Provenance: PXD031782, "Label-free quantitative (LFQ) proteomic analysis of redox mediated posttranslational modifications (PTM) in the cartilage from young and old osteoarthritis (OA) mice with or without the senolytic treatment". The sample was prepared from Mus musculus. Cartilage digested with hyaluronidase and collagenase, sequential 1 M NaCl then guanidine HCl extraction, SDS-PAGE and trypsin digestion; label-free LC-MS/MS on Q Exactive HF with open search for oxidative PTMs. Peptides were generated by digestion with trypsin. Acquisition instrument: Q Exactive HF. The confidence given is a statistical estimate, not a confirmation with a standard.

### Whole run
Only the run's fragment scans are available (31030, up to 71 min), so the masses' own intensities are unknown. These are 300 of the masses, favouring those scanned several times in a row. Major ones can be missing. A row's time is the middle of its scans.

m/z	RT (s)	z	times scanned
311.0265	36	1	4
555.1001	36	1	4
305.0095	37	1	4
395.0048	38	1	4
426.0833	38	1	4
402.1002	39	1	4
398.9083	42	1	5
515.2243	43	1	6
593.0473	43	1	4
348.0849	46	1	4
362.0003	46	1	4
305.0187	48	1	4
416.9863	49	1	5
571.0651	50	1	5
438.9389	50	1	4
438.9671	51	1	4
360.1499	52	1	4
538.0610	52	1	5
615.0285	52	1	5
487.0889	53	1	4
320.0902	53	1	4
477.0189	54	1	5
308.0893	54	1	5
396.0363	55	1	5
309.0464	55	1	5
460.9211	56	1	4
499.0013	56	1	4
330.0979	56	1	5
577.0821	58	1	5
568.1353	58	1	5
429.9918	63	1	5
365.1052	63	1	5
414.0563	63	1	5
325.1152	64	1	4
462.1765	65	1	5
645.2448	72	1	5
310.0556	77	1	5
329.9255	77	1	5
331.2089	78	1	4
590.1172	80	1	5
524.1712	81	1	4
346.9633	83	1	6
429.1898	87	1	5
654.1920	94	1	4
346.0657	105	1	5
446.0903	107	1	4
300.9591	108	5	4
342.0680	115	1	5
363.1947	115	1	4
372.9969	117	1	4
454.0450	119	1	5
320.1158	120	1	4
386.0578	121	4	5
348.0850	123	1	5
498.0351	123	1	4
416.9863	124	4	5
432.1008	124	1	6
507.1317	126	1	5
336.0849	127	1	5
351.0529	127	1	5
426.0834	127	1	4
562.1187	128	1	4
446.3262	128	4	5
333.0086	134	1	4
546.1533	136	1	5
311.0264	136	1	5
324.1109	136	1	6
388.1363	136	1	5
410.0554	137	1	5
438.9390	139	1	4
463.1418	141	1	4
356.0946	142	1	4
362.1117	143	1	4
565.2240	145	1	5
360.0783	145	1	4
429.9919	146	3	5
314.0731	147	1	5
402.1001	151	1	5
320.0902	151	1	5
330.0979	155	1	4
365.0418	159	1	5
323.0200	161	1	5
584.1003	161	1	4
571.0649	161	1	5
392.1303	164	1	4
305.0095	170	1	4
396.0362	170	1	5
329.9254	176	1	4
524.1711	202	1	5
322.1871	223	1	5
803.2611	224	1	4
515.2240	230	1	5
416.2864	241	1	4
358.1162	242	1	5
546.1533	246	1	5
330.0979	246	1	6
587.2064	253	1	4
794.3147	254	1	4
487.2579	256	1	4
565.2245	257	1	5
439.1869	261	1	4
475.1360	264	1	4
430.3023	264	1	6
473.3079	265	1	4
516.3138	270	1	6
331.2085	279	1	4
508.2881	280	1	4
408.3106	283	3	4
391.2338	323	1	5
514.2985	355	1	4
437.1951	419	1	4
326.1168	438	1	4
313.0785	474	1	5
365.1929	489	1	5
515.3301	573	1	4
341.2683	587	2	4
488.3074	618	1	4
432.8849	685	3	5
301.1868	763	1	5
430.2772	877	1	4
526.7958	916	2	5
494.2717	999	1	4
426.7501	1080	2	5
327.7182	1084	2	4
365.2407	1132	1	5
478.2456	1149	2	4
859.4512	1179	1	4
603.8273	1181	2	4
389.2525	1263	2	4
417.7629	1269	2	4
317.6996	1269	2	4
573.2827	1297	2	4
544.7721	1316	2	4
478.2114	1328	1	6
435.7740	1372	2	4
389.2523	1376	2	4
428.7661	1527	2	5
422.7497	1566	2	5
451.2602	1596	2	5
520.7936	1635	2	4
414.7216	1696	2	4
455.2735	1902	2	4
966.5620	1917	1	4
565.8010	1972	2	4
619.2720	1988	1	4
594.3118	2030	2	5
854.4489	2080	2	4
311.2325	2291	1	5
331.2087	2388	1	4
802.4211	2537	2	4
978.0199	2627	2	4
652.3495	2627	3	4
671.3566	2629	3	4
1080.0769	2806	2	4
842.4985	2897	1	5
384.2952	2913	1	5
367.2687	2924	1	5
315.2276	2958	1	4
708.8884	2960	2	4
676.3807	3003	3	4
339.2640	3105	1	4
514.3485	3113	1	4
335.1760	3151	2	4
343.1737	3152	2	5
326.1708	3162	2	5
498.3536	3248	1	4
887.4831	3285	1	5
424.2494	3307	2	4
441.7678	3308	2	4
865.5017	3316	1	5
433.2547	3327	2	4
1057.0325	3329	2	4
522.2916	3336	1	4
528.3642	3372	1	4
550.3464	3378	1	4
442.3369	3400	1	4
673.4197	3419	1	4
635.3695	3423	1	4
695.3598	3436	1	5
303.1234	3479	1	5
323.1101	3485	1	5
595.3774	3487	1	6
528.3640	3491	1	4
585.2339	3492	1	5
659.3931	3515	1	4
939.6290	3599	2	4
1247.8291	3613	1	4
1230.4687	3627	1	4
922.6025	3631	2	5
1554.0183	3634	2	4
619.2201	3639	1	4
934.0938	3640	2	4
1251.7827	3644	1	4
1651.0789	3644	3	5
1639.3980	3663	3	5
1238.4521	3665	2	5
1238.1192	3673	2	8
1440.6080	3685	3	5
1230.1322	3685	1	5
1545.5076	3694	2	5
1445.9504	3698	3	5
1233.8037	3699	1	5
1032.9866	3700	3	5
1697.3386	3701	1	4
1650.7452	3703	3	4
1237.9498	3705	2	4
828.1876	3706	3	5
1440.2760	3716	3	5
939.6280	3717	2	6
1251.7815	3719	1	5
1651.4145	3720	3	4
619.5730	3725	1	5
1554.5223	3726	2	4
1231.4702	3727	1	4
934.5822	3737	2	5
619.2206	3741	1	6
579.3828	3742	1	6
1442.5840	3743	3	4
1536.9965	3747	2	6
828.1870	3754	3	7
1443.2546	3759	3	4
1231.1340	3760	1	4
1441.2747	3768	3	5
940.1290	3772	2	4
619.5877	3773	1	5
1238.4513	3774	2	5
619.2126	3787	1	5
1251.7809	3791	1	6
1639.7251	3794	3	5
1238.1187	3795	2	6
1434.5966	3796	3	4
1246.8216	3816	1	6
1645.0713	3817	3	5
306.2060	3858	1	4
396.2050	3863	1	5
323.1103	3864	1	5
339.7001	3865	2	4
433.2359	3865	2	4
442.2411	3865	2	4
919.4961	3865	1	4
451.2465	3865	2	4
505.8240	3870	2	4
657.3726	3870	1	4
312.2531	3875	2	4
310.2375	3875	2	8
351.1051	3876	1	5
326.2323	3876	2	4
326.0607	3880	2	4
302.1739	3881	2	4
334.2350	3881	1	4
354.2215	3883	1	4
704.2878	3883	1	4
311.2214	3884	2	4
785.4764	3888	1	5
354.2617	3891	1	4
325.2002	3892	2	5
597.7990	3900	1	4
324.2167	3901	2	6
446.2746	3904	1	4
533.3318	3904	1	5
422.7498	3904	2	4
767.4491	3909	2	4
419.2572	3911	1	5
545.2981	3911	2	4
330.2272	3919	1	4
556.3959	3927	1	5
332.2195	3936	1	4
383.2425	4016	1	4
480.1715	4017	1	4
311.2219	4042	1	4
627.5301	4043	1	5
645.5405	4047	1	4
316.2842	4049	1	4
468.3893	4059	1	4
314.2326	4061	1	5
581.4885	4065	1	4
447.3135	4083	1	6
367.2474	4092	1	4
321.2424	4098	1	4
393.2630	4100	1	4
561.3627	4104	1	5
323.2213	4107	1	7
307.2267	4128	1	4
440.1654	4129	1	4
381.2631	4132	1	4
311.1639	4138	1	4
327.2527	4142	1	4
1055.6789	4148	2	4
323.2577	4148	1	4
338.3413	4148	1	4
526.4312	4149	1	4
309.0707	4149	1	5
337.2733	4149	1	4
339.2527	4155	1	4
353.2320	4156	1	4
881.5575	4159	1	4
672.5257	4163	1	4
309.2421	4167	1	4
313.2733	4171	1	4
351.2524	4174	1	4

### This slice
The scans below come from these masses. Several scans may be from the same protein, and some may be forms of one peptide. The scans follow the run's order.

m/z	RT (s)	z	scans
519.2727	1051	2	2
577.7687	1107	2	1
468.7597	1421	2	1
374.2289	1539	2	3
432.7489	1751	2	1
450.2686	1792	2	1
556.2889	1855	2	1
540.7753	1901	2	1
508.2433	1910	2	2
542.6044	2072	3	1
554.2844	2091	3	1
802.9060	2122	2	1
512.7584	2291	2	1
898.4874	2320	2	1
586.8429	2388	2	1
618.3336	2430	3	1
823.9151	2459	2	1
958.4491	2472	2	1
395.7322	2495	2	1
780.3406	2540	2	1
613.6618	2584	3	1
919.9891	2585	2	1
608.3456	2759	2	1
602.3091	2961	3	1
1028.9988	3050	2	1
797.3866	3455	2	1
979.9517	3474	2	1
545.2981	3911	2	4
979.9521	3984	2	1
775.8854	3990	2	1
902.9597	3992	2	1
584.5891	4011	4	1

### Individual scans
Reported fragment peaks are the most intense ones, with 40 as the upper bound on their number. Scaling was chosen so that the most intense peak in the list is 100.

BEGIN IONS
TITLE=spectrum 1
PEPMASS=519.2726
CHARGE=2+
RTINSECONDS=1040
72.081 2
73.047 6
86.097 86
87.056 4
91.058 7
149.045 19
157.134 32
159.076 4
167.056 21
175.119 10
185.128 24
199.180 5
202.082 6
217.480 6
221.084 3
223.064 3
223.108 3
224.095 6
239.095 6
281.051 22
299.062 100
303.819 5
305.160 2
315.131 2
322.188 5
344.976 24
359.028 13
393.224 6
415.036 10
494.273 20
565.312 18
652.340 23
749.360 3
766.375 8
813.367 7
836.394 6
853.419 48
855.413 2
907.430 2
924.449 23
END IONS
Proposed peptide: IASNSATAFR
Probability correct: 0.99
Source protein: Collagen alpha-3(VI) chain (Col6a3, E9PWQ3)
Annotation:
175.119,y(1)
322.188,y(2)
393.224,y(3)
494.273,y(4)
565.312,y(5)
652.340,y(6)
766.375,y(7)
853.419,y(8)
924.449,y(9)
185.128,b(2)
305.160,y(2)-NH3
749.360,y(7)-NH3
836.394,y(8)-NH3
907.430,y(9)-NH3
157.134,a(2)
159.076,internal AS
202.082,internal SN
86.097,imm L/I
87.056,imm N

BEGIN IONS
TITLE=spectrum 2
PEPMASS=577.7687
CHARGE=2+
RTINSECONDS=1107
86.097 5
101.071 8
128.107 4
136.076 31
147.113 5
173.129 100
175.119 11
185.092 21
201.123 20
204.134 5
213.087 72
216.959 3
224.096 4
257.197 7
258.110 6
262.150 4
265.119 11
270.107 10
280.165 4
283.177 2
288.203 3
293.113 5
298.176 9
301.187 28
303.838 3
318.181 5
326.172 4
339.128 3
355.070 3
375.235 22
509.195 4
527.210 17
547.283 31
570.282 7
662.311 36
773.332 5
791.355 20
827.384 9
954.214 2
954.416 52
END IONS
Proposed peptide: TVYEDGDSIR
Probability correct: 0.99
Source protein: Collagen alpha-3(VI) chain (Col6a3, E9PWQ3)
Annotation:
175.119,y(1)
288.203,y(2)
375.235,y(3)
547.283,y(5)
662.311,y(6)
791.355,y(7)
954.416,y(8)
201.123,b(2)
173.129,a(2)
265.119,internal YE-CO
293.113,internal YE
86.097,imm L/I
136.076,imm Y

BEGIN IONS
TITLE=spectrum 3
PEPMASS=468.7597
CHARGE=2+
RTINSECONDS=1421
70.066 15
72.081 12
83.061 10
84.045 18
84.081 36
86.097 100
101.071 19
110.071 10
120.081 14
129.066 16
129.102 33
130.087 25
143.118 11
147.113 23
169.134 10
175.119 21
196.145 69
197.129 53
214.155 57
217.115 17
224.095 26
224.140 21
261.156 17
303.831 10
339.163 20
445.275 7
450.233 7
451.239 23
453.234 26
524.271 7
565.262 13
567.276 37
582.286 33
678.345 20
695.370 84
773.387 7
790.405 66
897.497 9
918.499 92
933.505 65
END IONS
Proposed peptide: QIIDAINK with a sodium ion in place of a proton (+21.982 Da); the site is not settled
Probability correct: 0.90
Source protein: Collagen alpha-3(VI) chain (Col6a3, E9PWQ3)
Annotation:
147.113,y(1)
261.156,y(2)
445.275,y(4)
582.286,y(5)
695.370,y(6)
790.405,b(7)
129.102,y(1)-H2O
130.087,y(1)-NH3
565.262,y(5)-NH3
678.345,y(6)-NH3
224.140,b(2)-H2O
773.387,b(7)-NH3
101.071,a(1)
214.155,a(2)
84.045,imm Q-NH3
84.081,imm K-NH3
86.097,imm L/I

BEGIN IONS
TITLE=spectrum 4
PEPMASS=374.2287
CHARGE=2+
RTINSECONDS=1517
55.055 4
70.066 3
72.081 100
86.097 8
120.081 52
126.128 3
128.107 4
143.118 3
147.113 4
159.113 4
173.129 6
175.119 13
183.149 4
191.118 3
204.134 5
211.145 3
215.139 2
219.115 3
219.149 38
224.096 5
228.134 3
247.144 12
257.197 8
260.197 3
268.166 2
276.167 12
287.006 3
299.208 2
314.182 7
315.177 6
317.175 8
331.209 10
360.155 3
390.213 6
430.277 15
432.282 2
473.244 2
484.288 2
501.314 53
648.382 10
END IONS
Proposed peptide: VFAVGVR
Probability correct: 0.99
Source protein: Collagen alpha-3(VI) chain (Col6a3, E9PWQ3)
Annotation:
175.119,y(1)
331.209,y(3)
430.277,y(4)
501.314,y(5)
648.382,y(6)
247.144,b(2)
314.182,y(3)-NH3
484.288,y(5)-NH3
219.149,a(2)
191.118,internal FA-CO
219.115,internal FA
228.134,internal AVG
72.081,imm V
120.081,imm F

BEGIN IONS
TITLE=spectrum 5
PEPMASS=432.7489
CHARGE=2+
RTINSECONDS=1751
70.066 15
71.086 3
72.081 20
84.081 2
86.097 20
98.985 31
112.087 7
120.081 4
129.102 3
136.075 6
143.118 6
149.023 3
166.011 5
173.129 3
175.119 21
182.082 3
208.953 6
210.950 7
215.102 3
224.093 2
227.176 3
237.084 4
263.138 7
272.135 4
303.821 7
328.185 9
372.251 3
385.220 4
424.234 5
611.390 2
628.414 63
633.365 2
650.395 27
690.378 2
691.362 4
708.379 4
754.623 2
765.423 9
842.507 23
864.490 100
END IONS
Proposed peptide: VDIILNR with a sodium ion in place of a proton (+21.982 Da); the site is not settled
Probability correct: 0.90
Source protein: Collagen alpha-3(VI) chain (Col6a3, E9PWQ3)
Annotation:
175.119,y(1)
628.414,y(5)
765.423,y(6)
237.084,b(2)
690.378,b(6)
272.135,y(2)-NH3
385.220,y(3)-NH3
611.390,y(5)-NH3
424.234,precursor-NH3 2+
864.490,precursor
72.081,imm V
86.097,imm L/I
112.087,imm R-NH3

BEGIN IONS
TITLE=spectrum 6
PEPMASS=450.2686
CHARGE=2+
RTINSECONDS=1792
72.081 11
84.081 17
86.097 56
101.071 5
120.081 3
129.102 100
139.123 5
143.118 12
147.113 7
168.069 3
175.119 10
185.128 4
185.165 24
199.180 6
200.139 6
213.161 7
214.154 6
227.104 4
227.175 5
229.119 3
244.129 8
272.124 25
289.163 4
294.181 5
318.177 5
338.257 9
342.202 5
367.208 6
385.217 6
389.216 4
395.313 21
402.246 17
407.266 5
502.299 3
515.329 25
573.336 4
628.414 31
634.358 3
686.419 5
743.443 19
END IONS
Compared with scan 5, the neutral mass is about 35.04 Da heavier. The peaks in common include that scan's y(1) and y(5). Shifted by that mass: that scan's b(2) to 272.124.
Proposed peptide: [Carbamidomethyl]-VDIILNR
Probability correct: 0.85
Could also be: other (0.15)
Source protein: Collagen alpha-3(VI) chain (Col6a3, E9PWQ3)
Annotation:
175.119,y(1)
289.163,y(2)
402.246,y(3)
515.329,y(4)
628.414,y(5)
743.443,y(6)
272.124,b(2)
385.217,y(3)-NH3
129.102,a(1)
244.129,a(2)
199.180,internal II-CO
227.175,internal II
229.119,internal DI
342.202,internal DII
72.081,imm V
86.097,imm L/I

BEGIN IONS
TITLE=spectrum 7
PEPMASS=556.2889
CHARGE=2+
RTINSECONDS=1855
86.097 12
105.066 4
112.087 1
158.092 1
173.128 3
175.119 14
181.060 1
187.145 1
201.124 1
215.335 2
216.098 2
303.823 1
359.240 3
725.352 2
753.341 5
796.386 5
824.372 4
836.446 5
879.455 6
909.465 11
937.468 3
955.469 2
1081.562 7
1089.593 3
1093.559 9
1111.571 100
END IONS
Proposed peptide: SQSSVLEAIR + a sodium ion in place of a proton (+21.982 Da) (site open)
Probability correct: 0.40
Could also be: other (0.60)
Source protein: Collagen alpha-3(VI) chain (Col6a3, E9PWQ3), if the peptide is right
Annotation:
175.119,y(1)
359.240,y(3)
216.098,b(2)
753.341,b(7)
824.372,b(8)
937.468,b(9)
158.092,y(1)-NH3
879.455,y(8)-NH3
796.386,a(8)
909.465,a(9)
1111.571,precursor
86.097,imm L/I
112.087,imm R-NH3

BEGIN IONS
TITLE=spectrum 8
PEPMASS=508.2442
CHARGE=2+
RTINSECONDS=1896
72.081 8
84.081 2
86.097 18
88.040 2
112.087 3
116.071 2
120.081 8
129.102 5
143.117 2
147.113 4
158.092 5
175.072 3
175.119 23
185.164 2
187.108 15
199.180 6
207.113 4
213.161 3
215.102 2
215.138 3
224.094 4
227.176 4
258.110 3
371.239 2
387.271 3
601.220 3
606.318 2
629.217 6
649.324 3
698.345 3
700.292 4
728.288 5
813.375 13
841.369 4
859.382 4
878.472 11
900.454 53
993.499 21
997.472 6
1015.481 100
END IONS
Proposed peptide: DSFQEVLR + a sodium ion in place of a proton (+21.982 Da) (site open)
Probability correct: 0.90
Source protein: Collagen alpha-3(VI) chain (Col6a3, E9PWQ3)
Annotation:
175.119,y(1)
387.271,y(3)
900.454,y(7)
629.217,b(5)
728.288,b(6)
841.369,b(7)
158.092,y(1)-NH3
649.324,y(5)-NH3
88.040,a(1)
175.072,a(2)
601.220,a(5)
700.292,a(6)
813.375,a(7)
1015.481,precursor
72.081,imm V
86.097,imm L/I
112.087,imm R-NH3
120.081,imm F

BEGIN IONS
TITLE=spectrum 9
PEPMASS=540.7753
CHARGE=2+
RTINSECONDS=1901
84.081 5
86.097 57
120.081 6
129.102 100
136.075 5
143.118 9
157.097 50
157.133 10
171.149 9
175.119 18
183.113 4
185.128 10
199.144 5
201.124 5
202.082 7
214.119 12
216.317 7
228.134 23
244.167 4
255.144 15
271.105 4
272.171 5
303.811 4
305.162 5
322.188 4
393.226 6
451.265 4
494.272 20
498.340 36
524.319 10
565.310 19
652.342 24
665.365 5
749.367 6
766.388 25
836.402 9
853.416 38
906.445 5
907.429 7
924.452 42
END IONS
Compared with scan 1, this peptide measures about 43.01 Da heavier. Recurring here: that scan's y(2), y(3), y(4), y(5), y(6), y(7), y(8) and y(9). Moved by the same mass: scan 1's b(2) to 228.134.
Proposed peptide: [Carbamyl]-IASNSATAFR
Probability correct: 0.85
Could also be: other (0.15)
Source protein: Collagen alpha-3(VI) chain (Col6a3, E9PWQ3)
Annotation:
175.119,y(1)
322.188,y(2)
393.226,y(3)
494.272,y(4)
565.310,y(5)
652.342,y(6)
766.388,y(7)
853.416,y(8)
924.452,y(9)
157.097,b(1)
228.134,b(2)
305.162,y(2)-NH3
907.429,y(9)-NH3
129.102,a(1)
202.082,internal SN
86.097,imm L/I
120.081,imm F

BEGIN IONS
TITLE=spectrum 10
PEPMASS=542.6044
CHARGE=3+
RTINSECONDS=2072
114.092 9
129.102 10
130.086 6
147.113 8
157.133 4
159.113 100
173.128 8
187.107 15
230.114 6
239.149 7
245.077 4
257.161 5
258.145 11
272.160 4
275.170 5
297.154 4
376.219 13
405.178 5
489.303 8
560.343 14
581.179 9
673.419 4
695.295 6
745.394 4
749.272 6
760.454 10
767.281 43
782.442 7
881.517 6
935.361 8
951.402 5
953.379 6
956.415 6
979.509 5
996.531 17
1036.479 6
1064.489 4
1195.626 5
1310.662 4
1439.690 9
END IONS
Proposed peptide: SVEDAQDVSLALTQK and a sodium ion in place of a proton (+21.982 Da), position not fixed by the fragments
Probability correct: 0.90
Source protein: Collagen alpha-3(VI) chain (Col6a3, E9PWQ3)
Annotation:
147.113,y(1)
275.170,y(2)
376.219,y(3)
489.303,y(4)
560.343,y(5)
673.419,y(6)
760.454,y(7)
996.531,y(9)
1195.626,y(11)
1310.662,y(12)
1439.690,y(13)
187.107,b(2)
767.281,b(7)
953.379,b(9)
129.102,y(1)-H2O
130.086,y(1)-NH3
257.161,y(2)-H2O
258.145,y(2)-NH3
272.160,y(5)-NH3 2+
979.509,y(9)-NH3
749.272,b(7)-H2O
935.361,b(9)-H2O
159.113,a(2)
230.114,internal TQ
245.077,internal ED

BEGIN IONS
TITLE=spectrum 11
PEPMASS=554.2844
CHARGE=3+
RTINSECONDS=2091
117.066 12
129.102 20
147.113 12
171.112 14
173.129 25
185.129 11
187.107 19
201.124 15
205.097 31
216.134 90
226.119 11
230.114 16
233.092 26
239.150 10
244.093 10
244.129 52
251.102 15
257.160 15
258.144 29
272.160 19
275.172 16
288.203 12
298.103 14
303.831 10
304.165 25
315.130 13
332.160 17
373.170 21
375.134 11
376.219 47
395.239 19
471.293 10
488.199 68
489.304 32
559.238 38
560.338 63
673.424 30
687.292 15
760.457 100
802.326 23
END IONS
Compared with scan 10, this peptide measures about 35.04 Da heavier. Recurring here: scan 10's y(1), y(2), y(3), y(4), y(5), y(6) and y(7). Moved by the same mass: that scan's b(7) to 802.326.
Proposed peptide: [Carbamidomethyl]-SVEDAQDVSLALTQK
Probability correct: 0.75
Could also be: other (0.25)
Source protein: Collagen alpha-3(VI) chain (Col6a3, E9PWQ3), if the peptide is right
Annotation:
147.113,y(1)
275.172,y(2)
376.219,y(3)
489.304,y(4)
560.338,y(5)
673.424,y(6)
760.457,y(7)
244.129,b(2)
373.170,b(3)
488.199,b(4)
559.238,b(5)
687.292,b(6)
802.326,b(7)
129.102,y(1)-H2O
257.160,y(2)-H2O
258.144,y(2)-NH3
471.293,y(4)-H2O
272.160,y(5)-NH3 2+
226.119,b(2)-H2O
117.066,a(1)
216.134,a(2)
173.129,internal SL-CO
185.129,internal LA
187.107,internal VS
201.124,internal SL
230.114,internal TQ
244.093,internal QD
315.130,internal DAQ

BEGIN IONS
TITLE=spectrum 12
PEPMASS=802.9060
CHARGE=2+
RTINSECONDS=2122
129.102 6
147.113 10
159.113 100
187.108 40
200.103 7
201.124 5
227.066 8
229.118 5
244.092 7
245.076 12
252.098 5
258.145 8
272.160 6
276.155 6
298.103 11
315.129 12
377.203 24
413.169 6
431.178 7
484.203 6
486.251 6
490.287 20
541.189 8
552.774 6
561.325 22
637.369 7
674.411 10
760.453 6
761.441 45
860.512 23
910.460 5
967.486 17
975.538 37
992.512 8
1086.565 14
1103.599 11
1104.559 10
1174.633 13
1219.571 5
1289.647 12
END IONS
Against scan 10, this peptide measures about 20.99 Da lighter. Recurring here: scan 10's b(2) and y(1). Moved by the same mass: scan 10's y(9) to 975.538, y(11) to 1174.633, y(12) to 1289.647.
Proposed peptide: SVEDAQDVSLALTQ[Deamidated]K
Probability correct: 0.99
Source protein: Collagen alpha-3(VI) chain (Col6a3, E9PWQ3)
Annotation:
147.113,y(1)
276.155,y(2)
377.203,y(3)
490.287,y(4)
561.325,y(5)
674.411,y(6)
761.441,y(7)
860.512,y(8)
975.538,y(9)
1103.599,y(10)
1174.633,y(11)
1289.647,y(12)
187.108,b(2)
431.178,b(4)
129.102,y(1)-H2O
258.145,y(2)-H2O
1086.565,y(10)-NH3
413.169,b(4)-H2O
484.203,b(5)-H2O
159.113,a(2)
200.103,internal AQ
201.124,internal SL
227.066,internal ED-H2O
229.118,internal VE
244.092,internal QD
245.076,internal ED
272.160,internal SLA
315.129,internal DAQ

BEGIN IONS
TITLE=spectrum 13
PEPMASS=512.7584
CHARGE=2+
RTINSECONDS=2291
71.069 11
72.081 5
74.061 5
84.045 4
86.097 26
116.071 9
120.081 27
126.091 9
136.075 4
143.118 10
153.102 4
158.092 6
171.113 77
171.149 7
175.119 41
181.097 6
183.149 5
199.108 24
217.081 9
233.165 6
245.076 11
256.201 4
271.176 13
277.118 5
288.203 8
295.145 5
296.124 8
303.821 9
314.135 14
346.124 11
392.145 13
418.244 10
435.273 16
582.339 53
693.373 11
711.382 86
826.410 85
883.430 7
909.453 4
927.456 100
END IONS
Proposed peptide: PTDEFFLR
Probability correct: 0.99
Source protein: Collagen alpha-3(VI) chain (Col6a3, E9PWQ3)
Annotation:
175.119,y(1)
288.203,y(2)
435.273,y(3)
582.339,y(4)
711.382,y(5)
826.410,y(6)
927.456,y(7)
199.108,b(2)
314.135,b(3)
158.092,y(1)-NH3
271.176,y(2)-NH3
418.244,y(3)-NH3
693.373,y(5)-H2O
909.453,y(7)-H2O
181.097,b(2)-H2O
296.124,b(3)-H2O
171.113,a(2)
217.081,internal TD
245.076,internal DE
277.118,internal EF
295.145,internal FF
346.124,internal TDE
392.145,internal DEF
74.061,imm T
84.045,imm E-H2O
86.097,imm L/I
120.081,imm F

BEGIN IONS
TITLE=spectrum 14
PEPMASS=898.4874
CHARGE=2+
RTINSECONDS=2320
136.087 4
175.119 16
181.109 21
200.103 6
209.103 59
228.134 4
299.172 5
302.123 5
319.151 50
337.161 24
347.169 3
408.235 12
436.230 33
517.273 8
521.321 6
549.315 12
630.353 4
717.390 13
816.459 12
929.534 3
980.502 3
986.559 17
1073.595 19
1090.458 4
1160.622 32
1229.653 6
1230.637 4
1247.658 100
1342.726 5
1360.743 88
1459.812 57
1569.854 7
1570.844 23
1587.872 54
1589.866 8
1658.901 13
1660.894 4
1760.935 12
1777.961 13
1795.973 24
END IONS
Proposed peptide: HAQVISSSGIVSLGIGDR
Probability correct: 0.99
Source protein: Collagen alpha-3(VI) chain (Col6a3, E9PWQ3)
Annotation:
175.119,y(1)
347.169,y(3)
517.273,y(5)
630.353,y(6)
717.390,y(7)
816.459,y(8)
929.534,y(9)
986.559,y(10)
1073.595,y(11)
1160.622,y(12)
1247.658,y(13)
1360.743,y(14)
1459.812,y(15)
1587.872,y(16)
1658.901,y(17)
209.103,b(2)
337.161,b(3)
436.230,b(4)
549.315,b(5)
1229.653,y(13)-H2O
1230.637,y(13)-NH3
1342.726,y(14)-H2O
1569.854,y(16)-H2O
1570.844,y(16)-NH3
319.151,b(3)-H2O
181.109,a(2)
408.235,a(4)
521.321,a(5)
1795.973,precursor
200.103,internal AQ
228.134,internal QV
299.172,internal AQV

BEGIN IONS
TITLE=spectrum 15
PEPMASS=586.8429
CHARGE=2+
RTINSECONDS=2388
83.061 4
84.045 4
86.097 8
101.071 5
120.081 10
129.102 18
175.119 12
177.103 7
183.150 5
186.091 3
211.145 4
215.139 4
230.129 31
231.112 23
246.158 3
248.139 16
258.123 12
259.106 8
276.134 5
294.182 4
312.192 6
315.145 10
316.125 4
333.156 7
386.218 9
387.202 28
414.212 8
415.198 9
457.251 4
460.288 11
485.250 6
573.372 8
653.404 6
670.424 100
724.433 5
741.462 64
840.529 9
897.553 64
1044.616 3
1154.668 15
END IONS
Proposed peptide: QFGVAPLTIAR
Probability correct: 0.99
Source protein: Collagen alpha-3(VI) chain (Col6a3, E9PWQ3)
Annotation:
175.119,y(1)
246.158,y(2)
460.288,y(4)
573.372,y(5)
670.424,y(6)
741.462,y(7)
840.529,y(8)
897.553,y(9)
1044.616,y(10)
276.134,b(2)
333.156,b(3)
653.404,y(6)-NH3
724.433,y(7)-NH3
258.123,b(2)-H2O
259.106,b(2)-NH3
315.145,b(3)-H2O
414.212,b(4)-H2O
415.198,b(4)-NH3
485.250,b(5)-H2O
101.071,a(1)
248.139,a(2)
183.150,internal PL-CO
211.145,internal PL
215.139,internal LT
294.182,internal PLT-H2O
312.192,internal PLT
84.045,imm Q-NH3
86.097,imm L/I
120.081,imm F

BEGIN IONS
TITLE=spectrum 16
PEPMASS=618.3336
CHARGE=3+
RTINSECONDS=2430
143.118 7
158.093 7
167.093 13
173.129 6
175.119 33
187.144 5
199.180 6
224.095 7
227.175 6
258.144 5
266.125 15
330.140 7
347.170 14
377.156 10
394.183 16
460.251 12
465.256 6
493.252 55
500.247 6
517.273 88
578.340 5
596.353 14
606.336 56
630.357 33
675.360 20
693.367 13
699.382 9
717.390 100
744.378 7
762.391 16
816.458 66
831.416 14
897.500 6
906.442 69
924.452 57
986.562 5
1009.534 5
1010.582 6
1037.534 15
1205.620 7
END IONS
Compared with scan 14, this peptide measures about 57.02 Da heavier. Recurring here: that scan's y(1), y(3), y(5), y(6), y(7), y(8) and y(10). Moved by the same mass: that scan's b(2) to 266.125, b(3) to 394.183, b(4) to 493.252, b(5) to 606.336.
Proposed peptide: [Carbamidomethyl]-HAQVISSSGIVSLGIGDR
Probability correct: 0.65
Could also be: H[Carbamidomethyl]AQVISSSGIVSLGIGDR (0.10); other (0.25)
The fragments leave the site open.
Source protein: Collagen alpha-3(VI) chain (Col6a3, E9PWQ3), if the peptide is right
Annotation for the leading candidate:
175.119,y(1)
347.170,y(3)
460.251,y(4)
517.273,y(5)
630.357,y(6)
717.390,y(7)
816.458,y(8)
986.562,y(10)
266.125,b(2)
394.183,b(3)
493.252,b(4)
606.336,b(5)
693.367,b(6)
924.452,b(9)
1037.534,b(10)
158.093,y(1)-NH3
330.140,y(3)-NH3
500.247,y(5)-NH3
699.382,y(7)-H2O
377.156,b(3)-NH3
675.360,b(6)-H2O
762.391,b(7)-H2O
906.442,b(9)-H2O
1205.620,b(12)-H2O
167.093,a(1)
465.256,a(4)
578.340,a(5)
258.144,internal SGI

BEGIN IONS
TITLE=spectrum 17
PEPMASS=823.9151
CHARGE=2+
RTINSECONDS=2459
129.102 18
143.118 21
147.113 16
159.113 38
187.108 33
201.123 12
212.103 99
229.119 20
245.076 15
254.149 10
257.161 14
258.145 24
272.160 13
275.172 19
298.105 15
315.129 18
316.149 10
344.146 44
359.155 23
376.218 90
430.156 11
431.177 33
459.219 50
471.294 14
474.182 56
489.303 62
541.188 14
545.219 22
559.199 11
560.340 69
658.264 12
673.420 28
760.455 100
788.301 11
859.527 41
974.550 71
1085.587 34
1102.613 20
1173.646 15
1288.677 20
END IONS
Against scan 10, this peptide measures about 21.02 Da heavier. The peaks in common include that scan's y(1), y(2), y(3), y(4), y(5), y(6) and y(7). Moved by the same mass: that scan's b(7) to 788.301.
Proposed peptide: [Carbamyl]-SVEDAQDVSLALTQK
Probability correct: 0.90
Source protein: Collagen alpha-3(VI) chain (Col6a3, E9PWQ3)
Annotation:
147.113,y(1)
275.172,y(2)
376.218,y(3)
489.303,y(4)
560.340,y(5)
673.420,y(6)
760.455,y(7)
859.527,y(8)
974.550,y(9)
1102.613,y(10)
1173.646,y(11)
1288.677,y(12)
359.155,b(3)
474.182,b(4)
545.219,b(5)
788.301,b(7)
129.102,y(1)-H2O
257.161,y(2)-H2O
258.145,y(2)-NH3
471.294,y(4)-H2O
1085.587,y(10)-NH3
212.103,b(2)-H2O
159.113,internal VS-CO
187.108,internal VS
201.123,internal SL
229.119,internal VE
245.076,internal ED
254.149,internal SLA-H2O
272.160,internal SLA
315.129,internal DAQ
344.146,internal VED
430.156,internal DAQD

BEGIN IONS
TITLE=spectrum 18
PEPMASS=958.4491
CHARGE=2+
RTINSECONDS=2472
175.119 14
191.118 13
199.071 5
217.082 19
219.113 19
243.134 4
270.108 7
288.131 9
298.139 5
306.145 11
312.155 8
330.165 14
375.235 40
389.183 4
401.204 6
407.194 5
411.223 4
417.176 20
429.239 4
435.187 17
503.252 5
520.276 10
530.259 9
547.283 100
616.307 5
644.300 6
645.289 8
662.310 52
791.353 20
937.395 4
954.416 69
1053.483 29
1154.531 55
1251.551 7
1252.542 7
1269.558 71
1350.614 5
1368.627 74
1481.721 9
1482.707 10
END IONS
Against scan 2, this peptide measures about 761.36 Da heavier. The peaks in common include scan 2's y(1), y(3), y(5), y(6), y(7) and y(8).
Proposed peptide: FASEIVDTVYEDGDSIR
Probability correct: 0.99
Source protein: Collagen alpha-3(VI) chain (Col6a3, E9PWQ3)
Annotation:
175.119,y(1)
375.235,y(3)
547.283,y(5)
662.310,y(6)
791.353,y(7)
954.416,y(8)
1053.483,y(9)
1154.531,y(10)
1269.558,y(11)
1368.627,y(12)
1481.721,y(13)
219.113,b(2)
306.145,b(3)
435.187,b(4)
644.300,y(6)-H2O
645.289,y(6)-NH3
937.395,y(8)-NH3
1251.551,y(11)-H2O
1252.542,y(11)-NH3
1350.614,y(12)-H2O
288.131,b(3)-H2O
417.176,b(4)-H2O
530.259,b(5)-H2O
191.118,a(2)
407.194,a(4)
199.071,internal SE-H2O
217.082,internal SE
243.134,internal EI
312.155,internal SEI-H2O
330.165,internal SEI
401.204,internal ASEI

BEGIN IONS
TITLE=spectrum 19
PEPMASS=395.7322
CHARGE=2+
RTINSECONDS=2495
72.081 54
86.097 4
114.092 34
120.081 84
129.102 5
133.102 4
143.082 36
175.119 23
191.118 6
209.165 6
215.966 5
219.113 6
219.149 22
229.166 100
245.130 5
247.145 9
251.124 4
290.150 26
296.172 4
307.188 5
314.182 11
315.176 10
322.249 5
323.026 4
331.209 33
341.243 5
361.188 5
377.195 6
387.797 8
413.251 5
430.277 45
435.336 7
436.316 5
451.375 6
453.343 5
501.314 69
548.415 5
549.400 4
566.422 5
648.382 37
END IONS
Against scan 4, the neutral mass is about 43.01 Da heavier. Recurring here: scan 4's y(1), y(3), y(4), y(5) and y(6). Moved by the same mass: scan 4's b(2) to 290.150.
Proposed peptide: [Carbamyl]-VFAVGVR
Probability correct: 0.90
Source protein: Collagen alpha-3(VI) chain (Col6a3, E9PWQ3)
Annotation:
175.119,y(1)
331.209,y(3)
430.277,y(4)
501.314,y(5)
648.382,y(6)
143.082,b(1)
290.150,b(2)
361.188,b(3)
314.182,y(3)-NH3
413.251,y(4)-NH3
191.118,internal FA-CO
219.113,internal FA
72.081,imm V
120.081,imm F

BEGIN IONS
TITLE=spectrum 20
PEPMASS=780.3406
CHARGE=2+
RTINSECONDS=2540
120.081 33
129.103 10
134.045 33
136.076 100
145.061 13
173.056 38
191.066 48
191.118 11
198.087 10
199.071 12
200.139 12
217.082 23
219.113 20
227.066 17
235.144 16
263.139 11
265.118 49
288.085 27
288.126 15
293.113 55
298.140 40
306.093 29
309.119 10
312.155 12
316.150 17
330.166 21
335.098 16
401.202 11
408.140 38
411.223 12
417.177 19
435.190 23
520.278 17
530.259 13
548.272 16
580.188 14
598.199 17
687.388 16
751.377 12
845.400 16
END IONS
Compared with scan 18, the neutral mass is about 356.22 Da lighter. The peaks in common include that scan's b(2) and b(4). Moved by the same mass: scan 18's y(5) to 191.066 (y(2) here), y(6) to 306.093 (y(3) here), y(8) to 598.199 (y(5) here).
Proposed peptide: FASEIVDTVYEDGD
Probability correct: 0.99
Source protein: Collagen alpha-3(VI) chain (Col6a3, E9PWQ3)
Annotation:
134.045,y(1)
191.066,y(2)
306.093,y(3)
598.199,y(5)
219.113,b(2)
435.190,b(4)
548.272,b(5)
173.056,y(2)-H2O
288.085,y(3)-H2O
580.188,y(5)-H2O
417.177,b(4)-H2O
530.259,b(5)-H2O
845.400,b(8)-H2O
191.118,a(2)
520.278,a(5)
199.071,internal SE-H2O
217.082,internal SE
235.144,internal VY-CO
263.139,internal VY
265.118,internal YE-CO
293.113,internal YE
298.140,internal VDT-H2O
312.155,internal SEI-H2O
316.150,internal VDT
330.166,internal SEI
401.202,internal ASEI
408.140,internal YED
120.081,imm F
136.076,imm Y

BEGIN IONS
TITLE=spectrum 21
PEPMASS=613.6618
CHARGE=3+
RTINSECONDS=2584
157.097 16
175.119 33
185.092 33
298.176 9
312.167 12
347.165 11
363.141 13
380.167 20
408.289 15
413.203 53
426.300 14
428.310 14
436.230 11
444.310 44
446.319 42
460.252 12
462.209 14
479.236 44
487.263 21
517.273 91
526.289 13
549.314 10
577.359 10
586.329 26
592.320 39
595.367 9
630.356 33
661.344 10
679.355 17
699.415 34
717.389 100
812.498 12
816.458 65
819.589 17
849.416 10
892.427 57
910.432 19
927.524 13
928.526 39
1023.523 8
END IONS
Against scan 14, this peptide measures about 43.00 Da heavier. The peaks in common include scan 14's y(1), y(3), y(5), y(6), y(7) and y(8). Moved by the same mass: that scan's b(3) to 380.167, b(4) to 479.236, b(5) to 592.320.
Proposed peptide: [Carbamyl]-HAQVISSSGIVSLGIGDR
Probability correct: 0.85
Could also be: other (0.15)
Source protein: Collagen alpha-3(VI) chain (Col6a3, E9PWQ3)
Annotation:
175.119,y(1)
347.165,y(3)
460.252,y(4)
517.273,y(5)
630.356,y(6)
717.389,y(7)
816.458,y(8)
380.167,b(3)
479.236,b(4)
592.320,b(5)
679.355,b(6)
910.432,b(9)
1023.523,b(10)
363.141,b(3)-NH3
462.209,b(4)-NH3
661.344,b(6)-H2O
892.427,b(9)-H2O

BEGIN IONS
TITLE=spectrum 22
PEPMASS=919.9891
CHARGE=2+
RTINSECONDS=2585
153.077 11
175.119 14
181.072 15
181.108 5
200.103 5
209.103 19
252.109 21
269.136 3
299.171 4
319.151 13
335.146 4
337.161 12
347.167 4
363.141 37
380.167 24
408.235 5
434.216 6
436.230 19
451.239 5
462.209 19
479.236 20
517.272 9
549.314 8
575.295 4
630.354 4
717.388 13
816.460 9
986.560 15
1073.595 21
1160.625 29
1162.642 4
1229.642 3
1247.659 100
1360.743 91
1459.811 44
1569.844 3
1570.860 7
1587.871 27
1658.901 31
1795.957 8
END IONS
The same neutral mass as scan 21, in a different charge state and at about the same time. Recurring here: that scan's b(3), b(4), y(1), y(3), y(5), y(6), y(7) and y(8).
Proposed peptide: [Carbamyl]-HAQVISSSGIVSLGIGDR
Probability correct: 0.90
Source protein: Collagen alpha-3(VI) chain (Col6a3, E9PWQ3)
Annotation:
175.119,y(1)
347.167,y(3)
517.272,y(5)
630.354,y(6)
717.388,y(7)
816.460,y(8)
986.560,y(10)
1073.595,y(11)
1160.625,y(12)
1247.659,y(13)
1360.743,y(14)
1459.811,y(15)
1587.871,y(16)
1658.901,y(17)
181.072,b(1)
252.109,b(2)
380.167,b(3)
479.236,b(4)
1229.642,y(13)-H2O
1569.844,y(16)-H2O
363.141,b(3)-NH3
462.209,b(4)-NH3
575.295,b(5)-NH3
153.077,a(1)
451.239,a(4)
200.103,internal AQ
299.171,internal AQV

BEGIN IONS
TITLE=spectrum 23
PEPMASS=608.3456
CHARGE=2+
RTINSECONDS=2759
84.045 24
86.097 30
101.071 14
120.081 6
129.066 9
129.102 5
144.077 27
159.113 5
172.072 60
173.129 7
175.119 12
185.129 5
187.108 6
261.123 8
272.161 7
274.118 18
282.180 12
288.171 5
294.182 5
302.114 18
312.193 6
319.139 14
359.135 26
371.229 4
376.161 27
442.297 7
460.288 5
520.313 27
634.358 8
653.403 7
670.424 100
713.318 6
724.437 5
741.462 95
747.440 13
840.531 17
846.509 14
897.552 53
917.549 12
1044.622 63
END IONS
Relative to scan 15, the neutral mass is about 43.01 Da heavier. Recurring here: scan 15's y(1), y(4), y(6), y(7), y(8), y(9) and y(10). Moved by the same mass: scan 15's b(2) to 319.139, b(3) to 376.161.
Proposed peptide: [Carbamyl]-QFGVAPLTIAR
Probability correct: 0.85
Could also be: other (0.15)
Source protein: Collagen alpha-3(VI) chain (Col6a3, E9PWQ3)
Annotation:
175.119,y(1)
460.288,y(4)
670.424,y(6)
741.462,y(7)
840.531,y(8)
897.552,y(9)
1044.622,y(10)
172.072,b(1)
319.139,b(2)
376.161,b(3)
653.403,y(6)-NH3
724.437,y(7)-NH3
302.114,b(2)-NH3
359.135,b(3)-NH3
144.077,a(1)
185.129,internal IA
282.180,internal APL
294.182,internal PLT-H2O
312.193,internal PLT
84.045,imm Q-NH3
86.097,imm L/I
101.071,imm Q
120.081,imm F

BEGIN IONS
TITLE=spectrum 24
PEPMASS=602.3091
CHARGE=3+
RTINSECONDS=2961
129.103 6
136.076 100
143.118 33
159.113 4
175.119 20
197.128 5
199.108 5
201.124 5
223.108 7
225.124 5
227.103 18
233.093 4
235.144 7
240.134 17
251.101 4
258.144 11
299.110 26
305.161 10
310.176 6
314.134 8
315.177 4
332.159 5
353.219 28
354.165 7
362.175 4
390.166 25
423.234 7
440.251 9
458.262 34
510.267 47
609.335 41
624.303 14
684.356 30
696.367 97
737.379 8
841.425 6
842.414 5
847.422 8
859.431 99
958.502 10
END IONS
Proposed peptide: [Carbamidomethyl]-ISLSPEYVYSVSTFR
Probability correct: 0.70
Could also be: other (0.30)
Source protein: Collagen alpha-3(VI) chain (Col6a3, E9PWQ3), if the peptide is right
Annotation:
175.119,y(1)
423.234,y(3)
510.267,y(4)
609.335,y(5)
696.367,y(6)
859.431,y(7)
958.502,y(8)
258.144,b(2)
458.262,b(4)
684.356,b(6)
847.422,b(7)
305.161,y(2)-NH3
841.425,y(7)-H2O
240.134,b(2)-H2O
353.219,b(3)-H2O
440.251,b(4)-H2O
143.118,a(1)
199.108,internal PE-CO
201.124,internal SL
223.108,internal YS-CO
227.103,internal PE
233.093,internal YS-H2O
251.101,internal YS
314.134,internal SPE
390.166,internal PEY
136.076,imm Y

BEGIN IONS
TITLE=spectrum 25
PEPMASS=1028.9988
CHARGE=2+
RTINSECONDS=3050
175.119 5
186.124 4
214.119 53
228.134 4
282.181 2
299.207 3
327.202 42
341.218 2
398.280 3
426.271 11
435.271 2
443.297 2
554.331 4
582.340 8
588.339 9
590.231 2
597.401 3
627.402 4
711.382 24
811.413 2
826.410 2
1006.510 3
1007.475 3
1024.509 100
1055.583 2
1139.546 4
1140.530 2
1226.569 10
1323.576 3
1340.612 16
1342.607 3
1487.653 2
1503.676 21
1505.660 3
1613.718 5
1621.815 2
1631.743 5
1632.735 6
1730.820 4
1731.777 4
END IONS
Against scan 13, the neutral mass is about 1032.48 Da heavier. Shared peaks include scan 13's y(1), y(3), y(4), y(5) and y(6).
Proposed peptide: [Carbamidomethyl]-VGLVQYNSDPTDEFFLR
Probability correct: 0.75
Could also be: other (0.25)
Source protein: Collagen alpha-3(VI) chain (Col6a3, E9PWQ3), if the peptide is right
Annotation:
175.119,y(1)
435.271,y(3)
582.340,y(4)
711.382,y(5)
826.410,y(6)
1024.509,y(8)
1139.546,y(9)
1226.569,y(10)
1340.612,y(11)
1503.676,y(12)
1631.743,y(13)
214.119,b(2)
327.202,b(3)
426.271,b(4)
554.331,b(5)
1007.475,y(8)-NH3
1323.576,y(11)-NH3
1613.718,y(13)-H2O
186.124,a(2)
299.207,a(3)
228.134,internal VQ
341.218,internal LVQ
1632.735,y(13) M+1

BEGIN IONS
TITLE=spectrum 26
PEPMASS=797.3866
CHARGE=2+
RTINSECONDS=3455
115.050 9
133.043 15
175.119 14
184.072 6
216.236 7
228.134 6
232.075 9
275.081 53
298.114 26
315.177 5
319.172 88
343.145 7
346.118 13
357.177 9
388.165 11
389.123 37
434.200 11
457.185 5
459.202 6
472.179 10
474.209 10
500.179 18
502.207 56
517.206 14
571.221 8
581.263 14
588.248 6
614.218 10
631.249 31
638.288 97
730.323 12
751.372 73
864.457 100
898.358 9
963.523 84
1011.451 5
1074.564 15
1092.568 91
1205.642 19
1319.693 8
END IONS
Proposed peptide: [Carbamyl]-AC[Carbamidomethyl]NLEVILGFDGSR
Probability correct: 0.90
Source protein: Collagen alpha-3(VI) chain (Col6a3, E9PWQ3)
Annotation:
175.119,y(1)
319.172,y(3)
434.200,y(4)
581.263,y(5)
638.288,y(6)
751.372,y(7)
864.457,y(8)
963.523,y(9)
1092.568,y(10)
1205.642,y(11)
1319.693,y(12)
115.050,b(1)
275.081,b(2)
389.123,b(3)
502.207,b(4)
631.249,b(5)
730.323,b(6)
1074.564,y(10)-H2O
614.218,b(5)-NH3
474.209,a(4)
228.134,internal NL
357.177,internal NLE
388.165,internal C[Carbamidomethyl]NL
517.206,internal C[Carbamidomethyl]NLE
133.043,imm C(cam)

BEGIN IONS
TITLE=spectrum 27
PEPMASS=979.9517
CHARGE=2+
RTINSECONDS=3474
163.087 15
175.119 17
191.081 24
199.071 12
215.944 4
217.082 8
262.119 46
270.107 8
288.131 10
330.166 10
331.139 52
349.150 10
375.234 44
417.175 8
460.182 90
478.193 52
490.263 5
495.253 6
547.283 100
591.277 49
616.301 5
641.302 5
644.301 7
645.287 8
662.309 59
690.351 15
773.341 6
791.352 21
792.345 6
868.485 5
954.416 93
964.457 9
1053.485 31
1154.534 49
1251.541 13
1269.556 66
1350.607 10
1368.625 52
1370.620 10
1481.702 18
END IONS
Compared with scan 18, this peptide measures about 43.01 Da heavier. Recurring here: scan 18's y(6), y(7), y(8), y(9), y(10), y(11), y(12) and y(13). Moved by the same mass: scan 18's b(2) to 262.119, b(3) to 349.150, b(4) to 478.193.
Proposed peptide: [Carbamyl]-FASEIVDTVYEDGDSIR
Probability correct: 0.90
Source protein: Collagen alpha-3(VI) chain (Col6a3, E9PWQ3)
Annotation:
175.119,y(1)
375.234,y(3)
490.263,y(4)
547.283,y(5)
662.309,y(6)
791.352,y(7)
954.416,y(8)
1053.485,y(9)
1154.534,y(10)
1269.556,y(11)
1368.625,y(12)
1481.702,y(13)
191.081,b(1)
262.119,b(2)
349.150,b(3)
478.193,b(4)
591.277,b(5)
690.351,b(6)
644.301,y(6)-H2O
645.287,y(6)-NH3
773.341,y(7)-H2O
1251.541,y(11)-H2O
1350.607,y(12)-H2O
331.139,b(3)-H2O
460.182,b(4)-H2O
163.087,a(1)
199.071,internal SE-H2O
217.082,internal SE
330.166,internal SEI

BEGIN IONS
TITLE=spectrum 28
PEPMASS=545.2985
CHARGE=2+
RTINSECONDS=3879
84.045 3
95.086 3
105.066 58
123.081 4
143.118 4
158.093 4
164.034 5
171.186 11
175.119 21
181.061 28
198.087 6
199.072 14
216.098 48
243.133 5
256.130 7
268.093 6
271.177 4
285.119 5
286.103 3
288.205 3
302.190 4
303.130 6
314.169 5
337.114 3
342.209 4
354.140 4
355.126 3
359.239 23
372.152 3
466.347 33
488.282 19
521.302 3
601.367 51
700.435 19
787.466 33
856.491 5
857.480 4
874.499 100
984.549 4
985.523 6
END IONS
Proposed peptide: SQSSVLEAIR
Probability correct: 0.99
Source protein: Collagen alpha-3(VI) chain (Col6a3, E9PWQ3)
Annotation:
175.119,y(1)
288.205,y(2)
359.239,y(3)
488.282,y(4)
601.367,y(5)
700.435,y(6)
787.466,y(7)
874.499,y(8)
216.098,b(2)
303.130,b(3)
158.093,y(1)-NH3
271.177,y(2)-NH3
856.491,y(8)-H2O
857.480,y(8)-NH3
984.549,y(9)-H2O
985.523,y(9)-NH3
198.087,b(2)-H2O
199.072,b(2)-NH3
285.119,b(3)-H2O
286.103,b(3)-NH3
372.152,b(4)-H2O
243.133,internal LE
314.169,internal LEA
84.045,imm E-H2O

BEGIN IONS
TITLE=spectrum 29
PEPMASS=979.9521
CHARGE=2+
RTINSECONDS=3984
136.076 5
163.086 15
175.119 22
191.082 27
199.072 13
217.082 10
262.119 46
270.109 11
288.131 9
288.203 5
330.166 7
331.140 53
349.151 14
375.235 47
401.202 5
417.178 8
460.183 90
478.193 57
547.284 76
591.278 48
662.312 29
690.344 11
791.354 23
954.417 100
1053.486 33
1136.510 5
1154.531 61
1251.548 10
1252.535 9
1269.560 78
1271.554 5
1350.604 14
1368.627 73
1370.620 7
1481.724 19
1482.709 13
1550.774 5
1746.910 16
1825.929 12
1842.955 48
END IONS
Same precursor as scan 27, but 8 min later. Shared peaks include that scan's y(6), y(7), y(8), y(9), y(10), y(11), y(12) and y(13).
Proposed peptide: [Carbamyl]-FASEIVDTVYEDGDSIR
Probability correct: 0.90
Source protein: Collagen alpha-3(VI) chain (Col6a3, E9PWQ3)
Annotation:
175.119,y(1)
288.203,y(2)
375.235,y(3)
547.284,y(5)
662.312,y(6)
791.354,y(7)
954.417,y(8)
1053.486,y(9)
1154.531,y(10)
1269.560,y(11)
1368.627,y(12)
1481.724,y(13)
191.082,b(1)
262.119,b(2)
349.151,b(3)
478.193,b(4)
591.278,b(5)
690.344,b(6)
1251.548,y(11)-H2O
1252.535,y(11)-NH3
331.140,b(3)-H2O
460.183,b(4)-H2O
163.086,a(1)
199.072,internal SE-H2O
217.082,internal SE
330.166,internal SEI
401.202,internal ASEI
136.076,imm Y

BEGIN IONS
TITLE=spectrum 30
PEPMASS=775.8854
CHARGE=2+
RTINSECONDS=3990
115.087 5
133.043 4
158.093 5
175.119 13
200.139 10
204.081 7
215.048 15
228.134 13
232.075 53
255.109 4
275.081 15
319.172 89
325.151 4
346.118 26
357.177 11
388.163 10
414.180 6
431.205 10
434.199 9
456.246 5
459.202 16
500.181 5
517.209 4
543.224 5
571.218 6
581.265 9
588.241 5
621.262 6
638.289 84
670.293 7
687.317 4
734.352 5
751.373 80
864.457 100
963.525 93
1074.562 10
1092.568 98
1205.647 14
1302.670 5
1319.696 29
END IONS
Relative to scan 26, this peptide measures about 43.00 Da lighter. Shared peaks include scan 26's y(5), y(6), y(7), y(8), y(9), y(10), y(11) and y(12). Moved by the same mass: scan 26's b(2) to 232.075, b(3) to 346.118, b(4) to 459.202, b(5) to 588.241, b(6) to 687.317.
Proposed peptide: AC[Carbamidomethyl]NLEVILGFDGSR
Probability correct: 0.99
Source protein: Collagen alpha-3(VI) chain (Col6a3, E9PWQ3)
Annotation:
175.119,y(1)
319.172,y(3)
434.199,y(4)
581.265,y(5)
638.289,y(6)
751.373,y(7)
864.457,y(8)
963.525,y(9)
1092.568,y(10)
1205.647,y(11)
1319.696,y(12)
232.075,b(2)
346.118,b(3)
459.202,b(4)
588.241,b(5)
687.317,b(6)
158.093,y(1)-NH3
621.262,y(6)-NH3
734.352,y(7)-NH3
1074.562,y(10)-H2O
1302.670,y(12)-NH3
571.218,b(5)-NH3
204.081,a(2)
431.205,a(4)
200.139,internal NL-CO
228.134,internal NL
275.081,internal C[Carbamidomethyl]N
357.177,internal NLE
388.163,internal C[Carbamidomethyl]NL
456.246,internal NLEV
517.209,internal C[Carbamidomethyl]NLE
133.043,imm C(cam)

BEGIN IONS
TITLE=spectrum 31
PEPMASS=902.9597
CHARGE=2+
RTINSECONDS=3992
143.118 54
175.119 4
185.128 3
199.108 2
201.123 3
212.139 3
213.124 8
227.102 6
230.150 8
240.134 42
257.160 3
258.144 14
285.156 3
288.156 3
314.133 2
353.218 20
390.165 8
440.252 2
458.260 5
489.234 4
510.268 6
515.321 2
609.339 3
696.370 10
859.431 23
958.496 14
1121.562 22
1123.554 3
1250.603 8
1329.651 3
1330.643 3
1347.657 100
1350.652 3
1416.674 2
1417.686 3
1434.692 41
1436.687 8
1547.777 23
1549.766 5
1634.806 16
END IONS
Proposed peptide: [Carbamidomethyl]-ISLSPEYVYSVSTFR
Probability correct: 0.85
Could also be: other (0.15)
Source protein: Collagen alpha-3(VI) chain (Col6a3, E9PWQ3)
Annotation:
175.119,y(1)
510.268,y(4)
609.339,y(5)
696.370,y(6)
859.431,y(7)
958.496,y(8)
1121.562,y(9)
1250.603,y(10)
1347.657,y(11)
1434.692,y(12)
1547.777,y(13)
1634.806,y(14)
258.144,b(2)
458.260,b(4)
1329.651,y(11)-H2O
1330.643,y(11)-NH3
1416.674,y(12)-H2O
240.134,b(2)-H2O
353.218,b(3)-H2O
440.252,b(4)-H2O
143.118,a(1)
230.150,a(2)
199.108,internal PE-CO
201.123,internal SL
227.102,internal PE
288.156,internal SLS
314.133,internal SPE
390.165,internal PEY
489.234,internal PEYV
1417.686,y(12)-H2O M+1

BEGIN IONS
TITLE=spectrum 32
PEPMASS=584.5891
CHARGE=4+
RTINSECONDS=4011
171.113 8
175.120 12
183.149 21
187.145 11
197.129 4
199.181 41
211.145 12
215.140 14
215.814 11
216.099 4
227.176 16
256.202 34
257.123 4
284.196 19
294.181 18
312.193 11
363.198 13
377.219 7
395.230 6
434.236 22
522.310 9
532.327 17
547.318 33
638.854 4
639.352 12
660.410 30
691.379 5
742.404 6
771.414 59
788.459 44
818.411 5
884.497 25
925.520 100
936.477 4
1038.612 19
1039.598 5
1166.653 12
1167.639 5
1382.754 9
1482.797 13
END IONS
Proposed peptide: LLTPITTLTSQQIHQILASTR
Probability correct: 0.99
Source protein: Collagen alpha-3(VI) chain (Col6a3, E9PWQ3)
Annotation:
175.120,y(1)
363.198,y(3)
434.236,y(4)
547.318,y(5)
660.410,y(6)
788.459,y(7)
925.520,y(8)
1038.612,y(9)
1166.653,y(10)
691.379,y(12) 2+
1482.797,y(13)
227.176,b(2)
638.854,y(11)-H2O 2+
639.352,y(11)-NH3 2+
199.181,a(2)
183.149,internal PI-CO
187.145,internal LT-CO
197.129,internal LT-H2O
211.145,internal PI
215.140,internal LT
216.099,internal SQ
257.123,internal QQ
294.181,internal LTP-H2O
312.193,internal LTP

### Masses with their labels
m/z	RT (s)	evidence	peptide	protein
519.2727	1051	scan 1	IASNSATAFR	Col6a3
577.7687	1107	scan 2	TVYEDGDSIR	Col6a3
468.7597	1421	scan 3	QIIDAINK, carrying a sodium ion in place of a proton (+21.982 Da) at an undetermined site	Col6a3
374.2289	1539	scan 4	VFAVGVR	Col6a3
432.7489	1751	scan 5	VDIILNR, carrying a sodium ion in place of a proton (+21.982 Da) at an undetermined site	Col6a3
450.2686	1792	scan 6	[Carbamidomethyl]-VDIILNR	Col6a3
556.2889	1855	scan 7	SQSSVLEAIR with a sodium ion in place of a proton (+21.982 Da) (unlocalised) (only a guess)	Col6a3, if the peptide is right
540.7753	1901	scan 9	[Carbamyl]-IASNSATAFR	Col6a3
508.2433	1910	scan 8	DSFQEVLR and a sodium ion in place of a proton (+21.982 Da), position not fixed by the fragments	Col6a3
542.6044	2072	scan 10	SVEDAQDVSLALTQK + a sodium ion in place of a proton (+21.982 Da) (site open)	Col6a3
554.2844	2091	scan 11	[Carbamidomethyl]-SVEDAQDVSLALTQK (uncertain)	Col6a3, if the peptide is right
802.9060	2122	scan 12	SVEDAQDVSLALTQ[Deamidated]K	Col6a3
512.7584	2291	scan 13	PTDEFFLR	Col6a3
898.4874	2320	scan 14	HAQVISSSGIVSLGIGDR	Col6a3
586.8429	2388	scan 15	QFGVAPLTIAR	Col6a3
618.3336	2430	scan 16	[Carbamidomethyl]-HAQVISSSGIVSLGIGDR (uncertain)	Col6a3, if the peptide is right
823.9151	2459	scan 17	[Carbamyl]-SVEDAQDVSLALTQK	Col6a3
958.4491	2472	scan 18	FASEIVDTVYEDGDSIR	Col6a3
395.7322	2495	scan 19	[Carbamyl]-VFAVGVR	Col6a3
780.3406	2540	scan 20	FASEIVDTVYEDGD	Col6a3
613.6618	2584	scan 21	[Carbamyl]-HAQVISSSGIVSLGIGDR	Col6a3
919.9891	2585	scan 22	[Carbamyl]-HAQVISSSGIVSLGIGDR	Col6a3
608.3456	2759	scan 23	[Carbamyl]-QFGVAPLTIAR	Col6a3
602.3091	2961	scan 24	[Carbamidomethyl]-ISLSPEYVYSVSTFR (uncertain)	Col6a3, if the peptide is right
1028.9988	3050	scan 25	[Carbamidomethyl]-VGLVQYNSDPTDEFFLR (uncertain)	Col6a3, if the peptide is right
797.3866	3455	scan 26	[Carbamyl]-AC[Carbamidomethyl]NLEVILGFDGSR	Col6a3
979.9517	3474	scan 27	[Carbamyl]-FASEIVDTVYEDGDSIR	Col6a3
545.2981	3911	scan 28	SQSSVLEAIR	Col6a3
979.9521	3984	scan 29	[Carbamyl]-FASEIVDTVYEDGDSIR	Col6a3
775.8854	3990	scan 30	AC[Carbamidomethyl]NLEVILGFDGSR	Col6a3
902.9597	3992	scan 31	[Carbamidomethyl]-ISLSPEYVYSVSTFR	Col6a3
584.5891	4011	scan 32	LLTPITTLTSQQIHQILASTR	Col6a3

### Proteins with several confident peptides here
- Scans 1, 2, 3, 4, 5, 6, 8, 9, 10, 12, 13, 14, 15, 17, 18, 19, 20, 21, 22, 23, 26, 27, 28, 29, 30, 31 and 32: 16 peptides of Collagen alpha-3(VI) chain (Col6a3, E9PWQ3). These scans cover residues 1358-1368, 1378-1392, 1401-1421, 1492-1501, 1556-1573, 1650-1674, 1684-1691, 1698-1705, 1752-1766, 1770-1776, 1786-1795, 1831-1844 and 1859-1865 of its 3284 residues. Scans 7, 11, 16, 24 and 25 may belong here too.